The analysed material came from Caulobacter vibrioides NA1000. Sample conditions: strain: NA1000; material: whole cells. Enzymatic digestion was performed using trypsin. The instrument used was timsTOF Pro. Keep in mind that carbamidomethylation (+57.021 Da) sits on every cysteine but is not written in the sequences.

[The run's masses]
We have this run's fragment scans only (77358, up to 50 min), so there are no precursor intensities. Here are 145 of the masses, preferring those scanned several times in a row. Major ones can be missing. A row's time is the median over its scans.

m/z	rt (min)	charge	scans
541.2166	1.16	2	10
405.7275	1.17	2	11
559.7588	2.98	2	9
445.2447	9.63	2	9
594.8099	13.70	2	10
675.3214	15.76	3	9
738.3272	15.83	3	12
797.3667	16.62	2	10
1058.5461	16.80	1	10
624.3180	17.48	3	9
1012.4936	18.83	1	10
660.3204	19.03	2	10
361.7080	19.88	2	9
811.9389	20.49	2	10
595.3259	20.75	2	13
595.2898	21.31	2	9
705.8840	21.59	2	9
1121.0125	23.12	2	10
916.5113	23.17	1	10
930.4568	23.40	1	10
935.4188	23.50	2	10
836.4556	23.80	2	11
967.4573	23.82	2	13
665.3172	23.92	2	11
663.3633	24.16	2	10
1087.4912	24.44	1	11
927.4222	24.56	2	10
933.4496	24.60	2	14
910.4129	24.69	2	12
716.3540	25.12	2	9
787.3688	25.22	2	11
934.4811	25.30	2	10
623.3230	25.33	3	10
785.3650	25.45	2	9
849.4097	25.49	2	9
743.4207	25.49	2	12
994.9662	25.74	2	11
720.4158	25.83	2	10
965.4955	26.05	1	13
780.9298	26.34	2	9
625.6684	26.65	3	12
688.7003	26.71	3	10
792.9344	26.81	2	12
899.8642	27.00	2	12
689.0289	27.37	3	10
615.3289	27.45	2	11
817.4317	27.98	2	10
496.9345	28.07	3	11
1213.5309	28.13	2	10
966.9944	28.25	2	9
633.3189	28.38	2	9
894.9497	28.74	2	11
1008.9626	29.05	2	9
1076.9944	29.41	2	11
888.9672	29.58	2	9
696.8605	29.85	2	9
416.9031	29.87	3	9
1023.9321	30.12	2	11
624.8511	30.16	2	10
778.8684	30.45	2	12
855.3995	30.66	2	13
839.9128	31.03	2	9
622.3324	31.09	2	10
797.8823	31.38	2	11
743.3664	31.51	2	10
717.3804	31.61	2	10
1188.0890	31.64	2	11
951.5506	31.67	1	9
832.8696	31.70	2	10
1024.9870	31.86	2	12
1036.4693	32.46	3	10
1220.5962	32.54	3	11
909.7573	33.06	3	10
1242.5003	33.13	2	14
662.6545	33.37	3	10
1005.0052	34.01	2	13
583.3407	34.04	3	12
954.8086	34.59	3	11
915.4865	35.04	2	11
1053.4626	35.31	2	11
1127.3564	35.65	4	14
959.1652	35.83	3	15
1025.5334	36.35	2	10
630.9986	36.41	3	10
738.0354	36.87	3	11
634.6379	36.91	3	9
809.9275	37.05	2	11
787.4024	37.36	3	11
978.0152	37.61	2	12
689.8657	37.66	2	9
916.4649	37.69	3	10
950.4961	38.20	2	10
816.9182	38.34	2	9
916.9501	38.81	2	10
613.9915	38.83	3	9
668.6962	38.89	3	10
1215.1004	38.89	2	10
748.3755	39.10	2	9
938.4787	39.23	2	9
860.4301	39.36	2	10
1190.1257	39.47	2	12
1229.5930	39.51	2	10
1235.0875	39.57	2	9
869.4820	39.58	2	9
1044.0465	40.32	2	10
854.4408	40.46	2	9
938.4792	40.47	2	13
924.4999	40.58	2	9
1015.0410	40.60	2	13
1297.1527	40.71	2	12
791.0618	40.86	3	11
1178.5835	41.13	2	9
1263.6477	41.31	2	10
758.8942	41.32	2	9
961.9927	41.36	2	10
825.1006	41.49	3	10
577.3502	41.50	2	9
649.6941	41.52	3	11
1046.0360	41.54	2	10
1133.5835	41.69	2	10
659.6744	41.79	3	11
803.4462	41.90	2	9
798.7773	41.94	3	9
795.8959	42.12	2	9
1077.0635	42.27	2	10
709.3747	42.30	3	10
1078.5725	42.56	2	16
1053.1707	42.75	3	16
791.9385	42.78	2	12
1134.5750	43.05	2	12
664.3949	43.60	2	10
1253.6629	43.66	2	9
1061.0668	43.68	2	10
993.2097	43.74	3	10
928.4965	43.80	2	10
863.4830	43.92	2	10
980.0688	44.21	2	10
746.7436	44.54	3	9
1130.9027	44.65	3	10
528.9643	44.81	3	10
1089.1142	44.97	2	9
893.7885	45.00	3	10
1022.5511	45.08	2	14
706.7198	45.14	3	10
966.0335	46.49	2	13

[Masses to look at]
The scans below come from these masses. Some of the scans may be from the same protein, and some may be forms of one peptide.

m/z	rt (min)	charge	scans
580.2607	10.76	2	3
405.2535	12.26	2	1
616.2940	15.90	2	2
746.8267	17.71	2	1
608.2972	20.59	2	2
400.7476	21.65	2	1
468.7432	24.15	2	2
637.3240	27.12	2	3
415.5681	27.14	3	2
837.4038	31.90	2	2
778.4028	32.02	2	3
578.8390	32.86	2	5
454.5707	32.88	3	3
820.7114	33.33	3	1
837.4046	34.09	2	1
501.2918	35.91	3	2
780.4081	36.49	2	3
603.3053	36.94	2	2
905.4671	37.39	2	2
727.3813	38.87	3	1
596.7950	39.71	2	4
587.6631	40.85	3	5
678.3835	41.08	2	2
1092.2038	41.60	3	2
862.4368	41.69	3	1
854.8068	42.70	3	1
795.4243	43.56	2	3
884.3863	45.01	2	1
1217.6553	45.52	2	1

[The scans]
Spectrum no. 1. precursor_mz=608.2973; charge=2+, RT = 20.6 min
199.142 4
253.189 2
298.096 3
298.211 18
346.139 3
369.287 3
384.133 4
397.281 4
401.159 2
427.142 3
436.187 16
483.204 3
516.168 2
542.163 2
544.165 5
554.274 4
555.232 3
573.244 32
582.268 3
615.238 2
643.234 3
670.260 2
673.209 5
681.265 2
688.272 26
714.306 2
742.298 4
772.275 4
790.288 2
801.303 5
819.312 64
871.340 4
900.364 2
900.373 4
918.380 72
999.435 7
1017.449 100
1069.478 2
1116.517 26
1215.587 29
Best hit: VVVVMDHCEK (0.99)
From: Succinyl-CoA:3-ketoacid-coenzyme A transferase subunit B (CCNA_00207, A0A0H3C682)
Identified fragments: b2 199.142, internal HC 298.096, b3 298.211, a4 369.287, internal MDH 384.133, b4 397.281, internal HCE 427.142, y3 436.187, internal VMDH 483.204, internal DHCE 542.163, internal MDHC 544.165, y4-H2O 555.232, y4 573.244, y5-H2O 670.260, y5 688.272, y6-H2O 801.303, y6 819.312, y7-H2O 900.373, y7 918.380, y8-H2O 999.435, y8 1017.449, b9 1069.478, y9 1116.517, precursor 1215.587

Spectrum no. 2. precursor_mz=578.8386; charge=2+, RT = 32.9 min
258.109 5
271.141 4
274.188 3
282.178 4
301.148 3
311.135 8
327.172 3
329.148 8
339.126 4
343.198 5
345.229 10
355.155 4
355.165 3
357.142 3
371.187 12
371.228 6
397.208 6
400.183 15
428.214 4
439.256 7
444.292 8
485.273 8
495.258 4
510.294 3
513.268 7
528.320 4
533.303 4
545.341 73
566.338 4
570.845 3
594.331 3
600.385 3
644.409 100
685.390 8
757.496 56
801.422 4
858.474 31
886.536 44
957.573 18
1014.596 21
Best hit: AAGAEIVTVAVR (0.99)
From: Thiazole synthase (thiG, B8GWN0)
Identified fragments: internal GAE 258.109, b4 271.141, y2 274.188, internal AGAE 329.148, y3 345.229, internal VTVA 371.228, b5 400.183, y4 444.292, a6 485.273, b6-H2O 495.258, b6 513.268, y5-NH3 528.320, y5 545.341, b7-H2O 594.331, y6 644.409, y7 757.496, y8 886.536, y9 957.573, y10 1014.596

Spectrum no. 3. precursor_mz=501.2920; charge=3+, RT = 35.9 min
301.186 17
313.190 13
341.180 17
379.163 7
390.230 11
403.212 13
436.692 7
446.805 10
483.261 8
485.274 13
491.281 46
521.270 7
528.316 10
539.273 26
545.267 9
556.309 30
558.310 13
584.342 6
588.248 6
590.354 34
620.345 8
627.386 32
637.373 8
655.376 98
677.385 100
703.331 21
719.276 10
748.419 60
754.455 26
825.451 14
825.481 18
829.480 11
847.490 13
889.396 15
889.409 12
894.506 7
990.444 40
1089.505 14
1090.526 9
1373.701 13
Best hit: KNLEAVVASVTAATK (0.99)
From: PHB granule-associated protein, phasin2 (CCNA_02242, A0A0H3CBK2)
Identified fragments: y3-H2O 301.186, y4 390.230, b4 485.274, y5 491.281, a5 528.316, b5-NH3 539.273, b5 556.309, y6 590.354, a6 627.386, b6-H2O 637.373, b6 655.376, y7 677.385, y8 748.419, b7 754.455, b8 825.481, y9-H2O 829.480, y9 847.490, b9-H2O 894.506
Probable second peptide in the scan: SLIVVTADYHMPR (3+, m/z 501.26): y3 403.212, y5 703.331, y7 889.396, y8 990.444

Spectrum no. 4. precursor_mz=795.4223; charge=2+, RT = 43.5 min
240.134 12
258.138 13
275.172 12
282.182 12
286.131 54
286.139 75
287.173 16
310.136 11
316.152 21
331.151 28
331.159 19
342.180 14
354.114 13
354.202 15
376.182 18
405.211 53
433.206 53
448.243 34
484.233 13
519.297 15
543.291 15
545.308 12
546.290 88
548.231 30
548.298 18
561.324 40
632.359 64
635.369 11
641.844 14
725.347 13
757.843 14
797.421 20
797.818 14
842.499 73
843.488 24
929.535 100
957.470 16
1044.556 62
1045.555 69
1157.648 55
Best hit: GDIFLDSPLAIEATK (0.99)
From: Metallo-beta-lactamase protein (CCNA_00854, A0A0H3C7Z2)
Identified fragments: internal PLA 282.182, b3 286.139, internal LDS 316.152, a4 405.211, b4 433.206, y4 448.243, b5 546.290, y5 561.324, y6 632.359, y8 842.499, y9 929.535, y10 1044.556, y10 isotope 1045.555, y11 1157.648

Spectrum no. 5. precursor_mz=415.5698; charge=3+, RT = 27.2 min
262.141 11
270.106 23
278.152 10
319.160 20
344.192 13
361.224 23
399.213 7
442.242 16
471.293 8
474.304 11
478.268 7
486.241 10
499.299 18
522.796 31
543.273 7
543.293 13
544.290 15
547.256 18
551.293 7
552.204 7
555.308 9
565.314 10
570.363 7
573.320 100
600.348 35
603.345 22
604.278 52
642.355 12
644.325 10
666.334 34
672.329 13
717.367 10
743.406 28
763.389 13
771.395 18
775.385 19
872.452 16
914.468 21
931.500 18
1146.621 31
Best hit: VTIRGDEISVR (0.99)
From: Metallo-beta-lactamase protein (CCNA_00854, A0A0H3C7Z2)
Identified fragments: y3-NH3 344.192, y3 361.224, internal IRGD 442.242, y4 474.304, y9 2+ 522.796, y10 2+ 573.320, y5 603.345, b6 642.355, a7 743.406, b7 771.395, y7 775.385, y8-NH3 914.468, y8 931.500

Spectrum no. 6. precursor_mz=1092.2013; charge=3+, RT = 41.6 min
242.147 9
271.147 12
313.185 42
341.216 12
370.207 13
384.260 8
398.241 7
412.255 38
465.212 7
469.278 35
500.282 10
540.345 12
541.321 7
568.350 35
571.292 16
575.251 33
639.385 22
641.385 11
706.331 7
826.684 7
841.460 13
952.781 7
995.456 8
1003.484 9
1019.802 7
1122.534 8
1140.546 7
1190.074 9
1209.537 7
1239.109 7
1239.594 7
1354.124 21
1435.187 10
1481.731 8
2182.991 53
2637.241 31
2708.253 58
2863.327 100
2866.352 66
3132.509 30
Best hit: AAVAVGVACVFIETHPDPDNAPSDGPNMVPVK (0.90)
From: 2-dehydro-3-deoxyphosphooctonate aldolase (kdsA, B8H5A9)
Identified fragments: b3 242.147, b4 313.185, internal AVAV 341.216, a5 384.260, b5 412.255, internal ETHP 465.212, b6 469.278, b7 568.350, b8 639.385, y8 841.460, y25 2+ 1354.124, y28 2+ 1481.731, y27 2863.327, y30 3132.509

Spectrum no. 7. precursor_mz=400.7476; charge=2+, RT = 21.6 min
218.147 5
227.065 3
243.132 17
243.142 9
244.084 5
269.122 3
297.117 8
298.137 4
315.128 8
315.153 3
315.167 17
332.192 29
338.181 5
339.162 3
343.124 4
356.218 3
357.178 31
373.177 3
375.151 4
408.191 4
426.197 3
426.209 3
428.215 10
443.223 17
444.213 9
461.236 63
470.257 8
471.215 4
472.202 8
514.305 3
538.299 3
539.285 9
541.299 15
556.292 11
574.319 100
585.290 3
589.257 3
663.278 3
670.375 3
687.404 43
Best hit: IIIENAK (0.95)
From: Thiazole synthase (thiG, B8GWN0)
Identified fragments: y2 218.147, internal IE 243.132, internal ENA-H2O 297.117, internal ENA 315.128, y3-NH3 315.167, y3 332.192, internal IIE 356.218, internal IEN 357.178, internal IENA 428.215, y4-H2O 443.223, y4-NH3 444.213, y4 461.236, y5 574.319, y6-NH3 670.375, y6 687.404

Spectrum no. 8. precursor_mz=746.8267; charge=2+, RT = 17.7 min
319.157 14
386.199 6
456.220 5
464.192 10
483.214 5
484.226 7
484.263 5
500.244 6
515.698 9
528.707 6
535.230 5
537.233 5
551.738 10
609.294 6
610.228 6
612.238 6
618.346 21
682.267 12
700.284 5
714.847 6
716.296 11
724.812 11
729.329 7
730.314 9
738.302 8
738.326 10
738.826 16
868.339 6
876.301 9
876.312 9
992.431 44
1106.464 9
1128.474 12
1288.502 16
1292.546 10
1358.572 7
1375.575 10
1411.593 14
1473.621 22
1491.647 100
Best hit: VTGAGN[Deamidated]PNVM[Oxidation]ACER (0.60); or VTGAGNPNVM[Oxidation]ACER with an M+1 precursor (0.15)
From: 2-dehydro-3-deoxyphosphooctonate aldolase (kdsA, B8H5A9), if the peptide is right
Identified fragments, assuming the first: b5 386.199, y3 464.192, b6-H2O 483.214, y4 535.230, y5 682.267, precursor-NH3 2+ 738.326, precursor-NH3 2+ isotope 738.826, y8 992.431, y12 1292.546, y13-H2O 1375.575

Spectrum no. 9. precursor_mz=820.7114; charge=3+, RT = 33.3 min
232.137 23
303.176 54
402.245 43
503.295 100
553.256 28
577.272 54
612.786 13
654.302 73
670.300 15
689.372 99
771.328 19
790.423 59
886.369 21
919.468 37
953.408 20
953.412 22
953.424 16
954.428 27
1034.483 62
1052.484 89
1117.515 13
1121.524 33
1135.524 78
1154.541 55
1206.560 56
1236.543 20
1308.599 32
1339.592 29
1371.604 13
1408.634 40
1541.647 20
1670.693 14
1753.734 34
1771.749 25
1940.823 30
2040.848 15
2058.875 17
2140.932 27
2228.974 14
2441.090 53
Best hit: MNAHVTPDSVTADSDETWTVAGR (0.99)
From: Thiazole synthase (thiG, B8GWN0)
Identified fragments: y2 232.137, y3 303.176, y4 402.245, y5 503.295, b5 553.256, b11 2+ 577.272, b12 2+ 612.786, b6 654.302, b13 2+ 670.300, y6 689.372, b15 2+ 771.328, y7 790.423, b17 2+ 886.369, y8 919.468, b9 953.412, y18 2+ 954.428, y9 1034.483, b10 1052.484, y10 1121.524, b11-H2O 1135.524, b12-H2O 1206.560, y11 1236.543, b13 1339.592, y13 1408.634, b15 1541.647, b16 1670.693, b17-H2O 1753.734, b17 1771.749, b18-NH3 1940.823, b19-H2O 2040.848, b19 2058.875, b20-NH3 2140.932, b21 2228.974

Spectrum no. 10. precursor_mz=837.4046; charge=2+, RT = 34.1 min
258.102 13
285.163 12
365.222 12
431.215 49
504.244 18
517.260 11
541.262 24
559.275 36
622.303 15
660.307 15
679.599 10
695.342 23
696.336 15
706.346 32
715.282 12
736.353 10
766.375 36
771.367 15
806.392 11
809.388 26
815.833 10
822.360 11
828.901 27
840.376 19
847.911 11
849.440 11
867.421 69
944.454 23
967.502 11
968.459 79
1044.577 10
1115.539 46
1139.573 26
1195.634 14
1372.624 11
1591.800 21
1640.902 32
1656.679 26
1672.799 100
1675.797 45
Best hit: TTVEQFTTASN[Deamidated]QAFK (0.55); or TTVEQFTTASNQ[Deamidated]AFK (0.40)
From: PHB granule-associated protein, phasin2 (CCNA_02242, A0A0H3CBK2)
Identified fragments, assuming the first: y3 365.222, b4 431.215, internal VEQF 504.244, b5-H2O 541.262, b5 559.275, y11 2+ 622.303, y6 695.342, b6 706.346, y13 2+ 736.353, y7 766.375, precursor-NH3 2+ 828.901, y8 867.421, y9 968.459, y10 1115.539, y12 1372.624

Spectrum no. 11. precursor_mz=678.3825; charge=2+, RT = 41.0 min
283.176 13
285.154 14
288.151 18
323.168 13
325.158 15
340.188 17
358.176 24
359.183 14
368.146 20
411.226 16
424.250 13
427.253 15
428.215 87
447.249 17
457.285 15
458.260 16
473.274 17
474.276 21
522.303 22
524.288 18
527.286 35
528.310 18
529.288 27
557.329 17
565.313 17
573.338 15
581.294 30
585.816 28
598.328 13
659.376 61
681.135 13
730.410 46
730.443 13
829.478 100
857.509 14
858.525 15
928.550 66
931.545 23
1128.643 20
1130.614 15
Best hit: NLEAVVASVTAAT[Dehydrated]K (0.20); or NLEAVVASVT[Dehydrated]AATK (0.15)
From: PHB granule-associated protein, phasin2 (CCNA_02242, A0A0H3CBK2), if the peptide is right
Identified fragments, assuming the first: y3-H2O 283.176, b4 428.215, y5 473.274, b5 527.286, y7 659.376, y8 730.410, y9 829.478, y10 928.550, y12 1128.643

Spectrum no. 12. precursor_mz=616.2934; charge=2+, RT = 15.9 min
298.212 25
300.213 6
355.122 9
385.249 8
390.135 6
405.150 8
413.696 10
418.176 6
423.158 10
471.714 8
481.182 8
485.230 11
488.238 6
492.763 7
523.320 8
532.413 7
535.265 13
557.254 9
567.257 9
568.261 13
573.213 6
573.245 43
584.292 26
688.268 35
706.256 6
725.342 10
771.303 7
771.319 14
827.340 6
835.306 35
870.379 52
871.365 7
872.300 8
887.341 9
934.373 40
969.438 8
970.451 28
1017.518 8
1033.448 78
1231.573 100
Against scan 1, the neutral mass is about 15.99 Da heavier. The peaks in common include scan 1's b3, y4 and y5. Moved by the same mass: scan 1's y6 to 835.306, y7 to 934.373, y8 to 1033.448.
Best hit: VVVVM[Oxidation]DHCEK (0.99)
From: Succinyl-CoA:3-ketoacid-coenzyme A transferase subunit B (CCNA_00207, A0A0H3C682)
Identified fragments: b3 298.212, y3-H2O 418.176, y4 573.245, precursor-CH4SO 2+ 584.292, y5 688.268, y6-CH4SO 771.303, y6 835.306, y7-CH4SO 870.379, y7 934.373, y8-CH4SO 969.438, y8 1033.448, precursor 1231.573

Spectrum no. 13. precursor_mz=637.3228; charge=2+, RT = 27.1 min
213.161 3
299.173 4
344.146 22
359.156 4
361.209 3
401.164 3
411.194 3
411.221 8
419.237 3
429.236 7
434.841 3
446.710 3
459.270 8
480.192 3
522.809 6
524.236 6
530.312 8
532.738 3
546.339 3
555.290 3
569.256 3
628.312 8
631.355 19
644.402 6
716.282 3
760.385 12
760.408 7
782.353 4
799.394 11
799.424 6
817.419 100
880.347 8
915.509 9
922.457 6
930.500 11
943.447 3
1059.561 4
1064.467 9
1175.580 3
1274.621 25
Best hit: VDEIGETALNGR (0.99)
From: Periplasmic multidrug efflux lipoprotein (CCNA_03218, A0A0H3CCK1)
Identified fragments: internal ALN 299.173, b3 344.146, internal GETA 359.156, y4 459.270, y5 530.312, precursor-H2O 2+ 628.312, y6 631.355, y7 760.385, y8-H2O 799.394, y8 817.419, y9 930.500, y10 1059.561

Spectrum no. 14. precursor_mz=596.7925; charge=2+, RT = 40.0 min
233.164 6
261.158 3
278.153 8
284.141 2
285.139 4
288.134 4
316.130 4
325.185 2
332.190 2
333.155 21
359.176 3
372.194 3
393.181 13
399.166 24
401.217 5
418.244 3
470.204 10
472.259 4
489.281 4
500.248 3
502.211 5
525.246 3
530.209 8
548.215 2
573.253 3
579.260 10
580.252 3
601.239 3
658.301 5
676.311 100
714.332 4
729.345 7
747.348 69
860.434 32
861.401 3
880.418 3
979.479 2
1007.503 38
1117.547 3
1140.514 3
Best hit: GQFLAPWDMK (0.99)
From: 2-dehydro-3-deoxyphosphooctonate aldolase (kdsA, B8H5A9)
Identified fragments: internal FL-CO 233.164, internal FL 261.158, y2 278.153, internal PW 284.141, b3-NH3 316.130, b3 333.155, y3 393.181, internal PWD 399.166, internal APWD 470.204, b5-NH3 500.248, internal PWDM 530.209, y4 579.260, y5-H2O 658.301, y5 676.311, y6-H2O 729.345, y6 747.348, y7 860.434, y8 1007.503, y9-H2O 1117.547

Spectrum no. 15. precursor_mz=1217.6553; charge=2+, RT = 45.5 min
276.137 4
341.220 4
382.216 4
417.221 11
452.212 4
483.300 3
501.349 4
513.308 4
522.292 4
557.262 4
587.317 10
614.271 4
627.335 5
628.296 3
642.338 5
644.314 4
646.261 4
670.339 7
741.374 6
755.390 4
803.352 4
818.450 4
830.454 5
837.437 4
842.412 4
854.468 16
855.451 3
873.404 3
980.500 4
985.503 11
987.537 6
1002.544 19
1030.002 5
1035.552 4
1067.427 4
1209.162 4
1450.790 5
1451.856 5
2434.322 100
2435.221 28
Best hit: LEEAGAVAIMPLGAPIGSGLGIQNR (0.90)
From: Thiazole synthase (thiG, B8GWN0)
Identified fragments: internal GLGI 341.220, y3 417.221, y5 587.317, b7 670.339, b8 741.374, b9 854.468, b10 985.503, y21-H2O 2+ 987.537, precursor-NH3 2+ 1209.162, precursor 2434.322

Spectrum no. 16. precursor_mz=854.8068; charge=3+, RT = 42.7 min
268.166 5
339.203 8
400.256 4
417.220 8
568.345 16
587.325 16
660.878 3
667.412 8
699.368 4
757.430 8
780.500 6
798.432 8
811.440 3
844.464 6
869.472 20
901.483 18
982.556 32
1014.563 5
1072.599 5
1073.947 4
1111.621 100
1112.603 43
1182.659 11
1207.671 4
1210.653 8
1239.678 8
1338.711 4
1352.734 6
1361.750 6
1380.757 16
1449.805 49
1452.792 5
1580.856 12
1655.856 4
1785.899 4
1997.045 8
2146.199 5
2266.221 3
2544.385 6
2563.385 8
Against scan 15, this peptide measures about 128.10 Da heavier. Shared peaks include scan 15's y3 and y5. Moved by the same mass: that scan's b7 to 798.432 (b8 here), b8 to 869.472 (b9 here), b9 to 982.556 (b10 here).
Best hit: KLEEAGAVAIMPLGAPIGSGLGIQNR (0.99)
From: Thiazole synthase (thiG, B8GWN0)
Identified fragments: internal PLG 268.166, internal PLGA 339.203, y3 417.220, y5 587.325, b7 699.368, y7 757.430, b8 798.432, y8 844.464, b9 869.472, y9 901.483, b10 982.556, y10 1014.563, y11 1111.621, y12 1182.659, b12 1210.653, y13 1239.678, b14 1380.757, y15 1449.805, y16 1580.856, b23 2146.199
Probable second peptide in the scan: GQIDQIRPGPVVTMYELVPAPGVK (3+, m/z 855.47): y4 400.256, y6 568.345, y7 667.412, y8 780.500, b7 811.440, y10 1072.599, b13 1361.750, b15 1655.856, b18 1997.045, y21 2266.221

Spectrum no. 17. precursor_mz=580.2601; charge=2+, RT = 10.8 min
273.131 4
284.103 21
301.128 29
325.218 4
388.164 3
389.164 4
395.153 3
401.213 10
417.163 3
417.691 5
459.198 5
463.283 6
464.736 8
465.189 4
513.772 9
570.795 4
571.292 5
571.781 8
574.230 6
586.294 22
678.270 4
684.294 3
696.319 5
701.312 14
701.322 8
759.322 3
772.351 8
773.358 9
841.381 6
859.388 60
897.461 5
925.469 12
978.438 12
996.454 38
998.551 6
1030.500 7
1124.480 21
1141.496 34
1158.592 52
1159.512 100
Best hit: no peptide assigned

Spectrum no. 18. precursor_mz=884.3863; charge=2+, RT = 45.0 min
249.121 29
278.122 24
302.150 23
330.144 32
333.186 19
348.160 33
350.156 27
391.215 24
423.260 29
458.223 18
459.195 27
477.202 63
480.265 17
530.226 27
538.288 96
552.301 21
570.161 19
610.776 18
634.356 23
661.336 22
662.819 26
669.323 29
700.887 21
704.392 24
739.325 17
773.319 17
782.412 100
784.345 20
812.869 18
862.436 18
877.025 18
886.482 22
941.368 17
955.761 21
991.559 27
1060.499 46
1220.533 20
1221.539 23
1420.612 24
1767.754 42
Best hit: EAFEACDYLMDYLK (0.99)
From: Molybdopterin synthase catalytic subunit (moaE, Q9AC50)
Identified fragments: b3-H2O 330.144, y3 423.260, b4 477.202, b5-H2O 530.226, y4 538.288, y9 2+ 610.776, y5 669.323, y6 782.412, y12 2+ 784.345, y8 1060.499, y9 1220.533, y9 isotope 1221.539, y11 1420.612, precursor 1767.754

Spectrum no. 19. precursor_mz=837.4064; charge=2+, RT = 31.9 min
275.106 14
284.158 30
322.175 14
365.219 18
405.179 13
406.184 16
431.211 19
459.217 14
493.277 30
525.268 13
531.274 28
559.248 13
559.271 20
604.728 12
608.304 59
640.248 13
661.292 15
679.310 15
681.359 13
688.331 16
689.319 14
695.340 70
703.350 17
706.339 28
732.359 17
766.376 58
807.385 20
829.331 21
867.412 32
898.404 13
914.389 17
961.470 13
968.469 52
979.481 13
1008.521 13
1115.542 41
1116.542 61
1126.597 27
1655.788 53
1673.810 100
Best hit: TTVEQFTTASN[Deamidated]QAFK (0.90); or TTVEQFTTASNQ[Deamidated]AFK (0.10)
From: PHB granule-associated protein, phasin2 (CCNA_02242, A0A0H3CBK2)
Identified fragments, assuming the first: b3-H2O 284.158, y3 365.219, internal EQF 405.179, b4 431.211, y4 493.277, a5 531.274, b5 559.271, y5 608.304, b6-H2O 688.331, b6-NH3 689.319, y6 695.340, b6 706.339, y7 766.376, b7 807.385, y8 867.412, b9-H2O 961.470, y9 968.469, b9 979.481, y10 1115.542, precursor 1673.810

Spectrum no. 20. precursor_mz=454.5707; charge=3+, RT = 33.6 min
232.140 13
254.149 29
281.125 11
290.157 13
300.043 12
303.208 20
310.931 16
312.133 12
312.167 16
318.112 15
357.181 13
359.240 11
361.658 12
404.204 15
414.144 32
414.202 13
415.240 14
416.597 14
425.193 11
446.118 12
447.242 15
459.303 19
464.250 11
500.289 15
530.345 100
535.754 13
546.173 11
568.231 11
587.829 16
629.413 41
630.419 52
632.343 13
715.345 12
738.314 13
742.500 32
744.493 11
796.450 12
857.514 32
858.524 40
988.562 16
Best hit: GMGGAMDLVAGVKR (0.99)
From: Succinyl-CoA:3-ketoacid-coenzyme A transferase subunit B (CCNA_00207, A0A0H3C682)
Identified fragments: y2 303.208, internal AMD 318.112, y4 459.303, y5 530.345, y6 629.413, y7 742.500, y8 857.514, y9 988.562

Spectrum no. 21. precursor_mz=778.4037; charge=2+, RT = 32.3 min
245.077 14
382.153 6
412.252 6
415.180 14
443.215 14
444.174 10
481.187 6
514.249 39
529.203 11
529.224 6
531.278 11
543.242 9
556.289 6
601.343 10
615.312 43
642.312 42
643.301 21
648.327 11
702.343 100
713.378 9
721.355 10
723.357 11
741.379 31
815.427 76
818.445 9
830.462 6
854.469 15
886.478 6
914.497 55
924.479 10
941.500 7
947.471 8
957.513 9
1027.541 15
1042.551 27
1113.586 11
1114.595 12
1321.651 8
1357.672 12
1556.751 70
Best hit: VVDEAQVLSPDVER (0.99)
From: Repair PSII family protein (CCNA_03569, A0A0H3CDQ0)
Identified fragments: internal DE 245.077, b4 443.215, internal DEAQ 444.174, b5 514.249, y5 615.312, b6 642.312, y6 702.343, b7 741.379, y7 815.427, b8 854.469, y8 914.497, b9-NH3 924.479, b9 941.500, y9 1042.551, y10 1113.586, y10 isotope 1114.595, y12 1357.672

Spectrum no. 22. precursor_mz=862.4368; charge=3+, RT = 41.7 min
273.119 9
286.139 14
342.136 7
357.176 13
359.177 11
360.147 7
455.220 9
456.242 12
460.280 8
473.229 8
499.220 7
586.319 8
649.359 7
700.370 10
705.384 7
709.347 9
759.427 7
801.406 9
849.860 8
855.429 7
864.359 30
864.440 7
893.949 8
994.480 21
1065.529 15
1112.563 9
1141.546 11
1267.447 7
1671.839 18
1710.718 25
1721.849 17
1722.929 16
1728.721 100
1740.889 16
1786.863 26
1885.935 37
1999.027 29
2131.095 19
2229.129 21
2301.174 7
Best hit: DLGAVMLVDAGGIQENEVESLNRR (0.90)
From: Metallo-beta-lactamase protein (CCNA_00854, A0A0H3C7Z2)
Identified fragments: b3 286.139, b4 357.176, internal GAVM 359.177, b5 456.242, b7 700.370, y16 2+ 893.949, y19 2+ 1065.529, y15 1671.839, y16 1786.863, y17 1885.935, y18 1999.027, y20 2229.129

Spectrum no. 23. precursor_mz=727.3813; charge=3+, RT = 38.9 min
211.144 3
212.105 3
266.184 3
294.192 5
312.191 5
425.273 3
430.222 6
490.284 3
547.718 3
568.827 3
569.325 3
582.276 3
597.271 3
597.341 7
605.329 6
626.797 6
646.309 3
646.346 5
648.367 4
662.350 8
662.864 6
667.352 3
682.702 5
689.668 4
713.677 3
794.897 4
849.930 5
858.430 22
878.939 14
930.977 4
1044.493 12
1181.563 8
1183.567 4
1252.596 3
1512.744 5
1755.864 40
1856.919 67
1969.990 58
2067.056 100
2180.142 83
Best hit: LPITGSVFLAHGEPDATEGLR (0.99)
From: Metallo-beta-lactamase protein (CCNA_00854, A0A0H3C7Z2)
Identified fragments: b2 211.144, internal PIT 312.191, b4 425.273, b11 2+ 568.827, b6 569.325, y11-H2O 2+ 582.276, b12 2+ 597.341, y12 2+ 626.797, y6 646.346, y16 2+ 849.930, y8 858.430, y10 1044.493, y11 1181.563, y12 1252.596, y14 1512.744, y17 1755.864, y18 1856.919, y19 1969.990, y20 2067.056, precursor 2180.142

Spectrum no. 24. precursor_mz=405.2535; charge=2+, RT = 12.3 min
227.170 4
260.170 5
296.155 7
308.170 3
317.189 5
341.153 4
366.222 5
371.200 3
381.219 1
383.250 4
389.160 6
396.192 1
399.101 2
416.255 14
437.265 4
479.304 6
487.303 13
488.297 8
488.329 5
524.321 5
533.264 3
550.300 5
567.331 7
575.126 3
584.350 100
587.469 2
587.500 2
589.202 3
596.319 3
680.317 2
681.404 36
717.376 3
Best hit: KPPAVAAR (0.99)
From: 23S rRNA methyltransferase (CCNA_02399, A0A0H3C8Z3)
Identified fragments: y3 317.189, y4 416.255, y5 487.303, y6-NH3 567.331, y6 584.350, y7 681.404

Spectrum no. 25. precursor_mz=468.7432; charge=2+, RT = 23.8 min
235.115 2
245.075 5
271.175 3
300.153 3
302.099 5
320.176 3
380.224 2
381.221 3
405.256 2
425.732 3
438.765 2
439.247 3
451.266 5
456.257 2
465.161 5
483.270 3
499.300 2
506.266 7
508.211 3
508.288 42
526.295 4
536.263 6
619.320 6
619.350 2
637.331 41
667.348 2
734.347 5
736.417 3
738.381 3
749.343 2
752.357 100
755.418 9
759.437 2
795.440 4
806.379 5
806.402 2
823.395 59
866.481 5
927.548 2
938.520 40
Best hit: DELAGLYR (0.30)
From: Trehalose-6-phosphate synthase (B7Z12_17670, A0A258CVM7), if the peptide is right
Identified fragments: b2 245.075, y3 451.266, y4 508.288

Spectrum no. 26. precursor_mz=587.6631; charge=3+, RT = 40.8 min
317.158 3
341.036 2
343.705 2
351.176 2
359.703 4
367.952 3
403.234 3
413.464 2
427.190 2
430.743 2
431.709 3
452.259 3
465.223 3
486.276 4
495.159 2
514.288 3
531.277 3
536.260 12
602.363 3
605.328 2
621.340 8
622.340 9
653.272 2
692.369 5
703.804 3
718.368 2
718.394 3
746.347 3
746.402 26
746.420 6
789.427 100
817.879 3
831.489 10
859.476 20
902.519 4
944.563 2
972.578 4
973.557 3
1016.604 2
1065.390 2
Best hit: AAHAAGGPLLIPAFAVER (0.99)
From: Metallo-beta-lactamase protein (CCNA_00854, A0A0H3C7Z2)
Identified fragments: b8 2+ 317.158, b4 351.176, y3 403.234, internal PAFAV 486.276, b7 536.260, y5 621.340, y6 692.369, b9 746.402, y7 789.427, a10 831.489, b10 859.476, y8 902.519, b11 972.578

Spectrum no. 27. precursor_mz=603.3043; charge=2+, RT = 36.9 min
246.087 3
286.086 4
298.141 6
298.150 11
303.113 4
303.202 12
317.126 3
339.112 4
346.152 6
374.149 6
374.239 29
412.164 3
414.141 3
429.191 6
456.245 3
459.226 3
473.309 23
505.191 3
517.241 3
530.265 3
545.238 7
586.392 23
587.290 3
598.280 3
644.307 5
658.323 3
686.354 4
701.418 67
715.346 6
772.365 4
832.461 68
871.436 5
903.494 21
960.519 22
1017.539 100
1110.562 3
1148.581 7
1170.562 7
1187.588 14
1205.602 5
Relative to scan 20, this peptide measures about 156.10 Da lighter. Shifted by that mass: scan 20's y4 to 303.202 (y3 here), y5 to 374.239 (y4 here), y6 to 473.309 (y5 here), y7 to 586.392 (y6 here), y8 to 701.418 (y7 here).
Best hit: GMGGAMDLVAGVK (0.99)
From: Succinyl-CoA:3-ketoacid-coenzyme A transferase subunit B (CCNA_00207, A0A0H3C682)
Identified fragments: b3 246.087, b4 303.113, y3 303.202, internal MGGA 317.126, a5 346.152, b5 374.149, y4 374.239, internal MDLV 459.226, y5 473.309, b6 505.191, y6 586.392, y7 701.418, y8 832.461, y9 903.494, y10 960.519, y11 1017.539, y12 1148.581, precursor 1205.602

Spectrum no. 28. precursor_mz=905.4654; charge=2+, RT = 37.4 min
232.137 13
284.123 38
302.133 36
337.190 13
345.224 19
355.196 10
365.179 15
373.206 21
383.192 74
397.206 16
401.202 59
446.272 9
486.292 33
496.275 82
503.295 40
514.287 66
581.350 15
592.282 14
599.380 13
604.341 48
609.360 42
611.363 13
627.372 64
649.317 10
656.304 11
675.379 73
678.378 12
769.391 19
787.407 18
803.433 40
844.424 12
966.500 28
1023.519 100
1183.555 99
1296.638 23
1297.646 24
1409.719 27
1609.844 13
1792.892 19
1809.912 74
Best hit: EATVLLCGYQATGTLGR (0.99)
From: Metallo-beta-lactamase protein (CCNA_00854, A0A0H3C7Z2)
Identified fragments: y2 232.137, b3-H2O 284.123, b3 302.133, y3 345.224, a4 373.206, b4-H2O 383.192, b4 401.202, y4 446.272, a5 486.292, b5-H2O 496.275, y5 503.295, b5 514.287, y11 2+ 592.282, a6 599.380, y6 604.341, b6-H2O 609.360, b6 627.372, y7 675.379, b7-H2O 769.391, b7 787.407, y8 803.433, b8 844.424, y9 966.500, y10 1023.519, y11 1183.555, y12 1296.638, y12 isotope 1297.646, y13 1409.719, y15 1609.844, precursor 1809.912

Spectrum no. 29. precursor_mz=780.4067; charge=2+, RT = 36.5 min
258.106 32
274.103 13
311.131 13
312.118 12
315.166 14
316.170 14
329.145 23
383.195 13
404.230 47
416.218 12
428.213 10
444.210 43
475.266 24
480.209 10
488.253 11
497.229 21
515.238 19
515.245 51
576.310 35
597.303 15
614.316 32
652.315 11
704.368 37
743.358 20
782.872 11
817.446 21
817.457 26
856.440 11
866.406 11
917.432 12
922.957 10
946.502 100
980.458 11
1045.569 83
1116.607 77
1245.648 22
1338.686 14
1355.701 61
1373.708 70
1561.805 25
Best hit: SVQEAVELQTAWAK (0.99)
From: PHB granule-associated protein, phasin2 (CCNA_02242, A0A0H3CBK2)
Identified fragments: b3 315.166, internal QEA 329.145, y3 404.230, a4 416.218, internal VQEA 428.213, b4 444.210, y4 475.266, b5 515.245, y5 576.310, b6 614.316, y6 704.368, b7 743.358, y7 817.457, b8 856.440, y8 946.502, y9 1045.569, y10 1116.607, y11 1245.648, y12-H2O 1355.701, y12 1373.708

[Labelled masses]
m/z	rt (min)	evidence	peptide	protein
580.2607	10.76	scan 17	unlabelled	-
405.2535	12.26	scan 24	KPPAVAAR	23S rRNA methyltransferase (A0A0H3C8Z3)
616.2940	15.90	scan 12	VVVVM[Oxidation]DHCEK	Succinyl-CoA:3-ketoacid-coenzyme A transferase subunit B (A0A0H3C682)
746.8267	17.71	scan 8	VTGAGN[Deamidated]PNVM[Oxidation]ACER (uncertain)	kdsA, if the peptide is right
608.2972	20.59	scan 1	VVVVMDHCEK	Succinyl-CoA:3-ketoacid-coenzyme A transferase subunit B (A0A0H3C682)
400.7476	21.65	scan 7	IIIENAK	thiG
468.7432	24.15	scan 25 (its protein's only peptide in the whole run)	DELAGLYR (only a guess)	Trehalose-6-phosphate synthase (A0A258CVM7), if the peptide is right (rests on one peptide)
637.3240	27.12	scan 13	VDEIGETALNGR	Periplasmic multidrug efflux lipoprotein (A0A0H3CCK1)
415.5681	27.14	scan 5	VTIRGDEISVR	Metallo-beta-lactamase protein (A0A0H3C7Z2)
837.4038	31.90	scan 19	TTVEQFTTASN[Deamidated]QAFK (site uncertain)	PHB granule-associated protein, phasin2 (A0A0H3CBK2)
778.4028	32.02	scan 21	VVDEAQVLSPDVER	Repair PSII family protein (A0A0H3CDQ0)
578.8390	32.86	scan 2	AAGAEIVTVAVR	thiG
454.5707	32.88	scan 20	GMGGAMDLVAGVKR	Succinyl-CoA:3-ketoacid-coenzyme A transferase subunit B (A0A0H3C682)
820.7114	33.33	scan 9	MNAHVTPDSVTADSDETWTVAGR	thiG
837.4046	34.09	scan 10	TTVEQFTTASN[Deamidated]QAFK (site uncertain)	PHB granule-associated protein, phasin2 (A0A0H3CBK2)
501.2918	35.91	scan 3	KNLEAVVASVTAATK	PHB granule-associated protein, phasin2 (A0A0H3CBK2)
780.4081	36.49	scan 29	SVQEAVELQTAWAK	PHB granule-associated protein, phasin2 (A0A0H3CBK2)
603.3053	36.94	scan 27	GMGGAMDLVAGVK	Succinyl-CoA:3-ketoacid-coenzyme A transferase subunit B (A0A0H3C682)
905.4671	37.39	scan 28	EATVLLCGYQATGTLGR	Metallo-beta-lactamase protein (A0A0H3C7Z2)
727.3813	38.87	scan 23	LPITGSVFLAHGEPDATEGLR	Metallo-beta-lactamase protein (A0A0H3C7Z2)
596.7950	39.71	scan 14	GQFLAPWDMK	kdsA
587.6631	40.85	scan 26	AAHAAGGPLLIPAFAVER	Metallo-beta-lactamase protein (A0A0H3C7Z2)
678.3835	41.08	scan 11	NLEAVVASVTAAT[Dehydrated]K (only a guess)	PHB granule-associated protein, phasin2 (A0A0H3CBK2), if the peptide is right
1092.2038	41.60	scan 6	AAVAVGVACVFIETHPDPDNAPSDGPNMVPVK	kdsA
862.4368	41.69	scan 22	DLGAVMLVDAGGIQENEVESLNRR	Metallo-beta-lactamase protein (A0A0H3C7Z2)
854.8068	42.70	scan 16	KLEEAGAVAIMPLGAPIGSGLGIQNR	thiG
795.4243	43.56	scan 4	GDIFLDSPLAIEATK	Metallo-beta-lactamase protein (A0A0H3C7Z2)
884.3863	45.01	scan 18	EAFEACDYLMDYLK	moaE
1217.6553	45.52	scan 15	LEEAGAVAIMPLGAPIGSGLGIQNR	thiG

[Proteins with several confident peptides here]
- Scans 1, 12, 20 and 27: 3 peptides of Succinyl-CoA:3-ketoacid-coenzyme A transferase subunit B (CCNA_00207, A0A0H3C682). These scans cover residues 125-148 of its 213 residues.
- Scans 2, 7, 9, 15 and 16: 5 peptides of Thiazole synthase (thiG, B8GWN0). These scans cover residues 1-23, 48-59, 156-181 and 186-192 of its 269 residues.
- Scans 3, 10, 19 and 29: 3 peptides of PHB granule-associated protein, phasin2 (CCNA_02242, A0A0H3CBK2). These scans cover residues 9-23, 42-56 and 88-101 of its 144 residues. Scan 11 may belong here too.
- Scans 4, 5, 22, 23, 26 and 28: 6 peptides of Metallo-beta-lactamase protein (CCNA_00854, A0A0H3C7Z2). These scans cover residues 92-115, 239-256, 276-290, 360-376, 385-395 and 421-441 of its 530 residues.
- Scans 6 and 14: 2 peptides of 2-dehydro-3-deoxyphosphooctonate aldolase (kdsA, B8H5A9). These scans cover residues 152-161 and 237-268 of its 287 residues. Scan 8 may belong here too.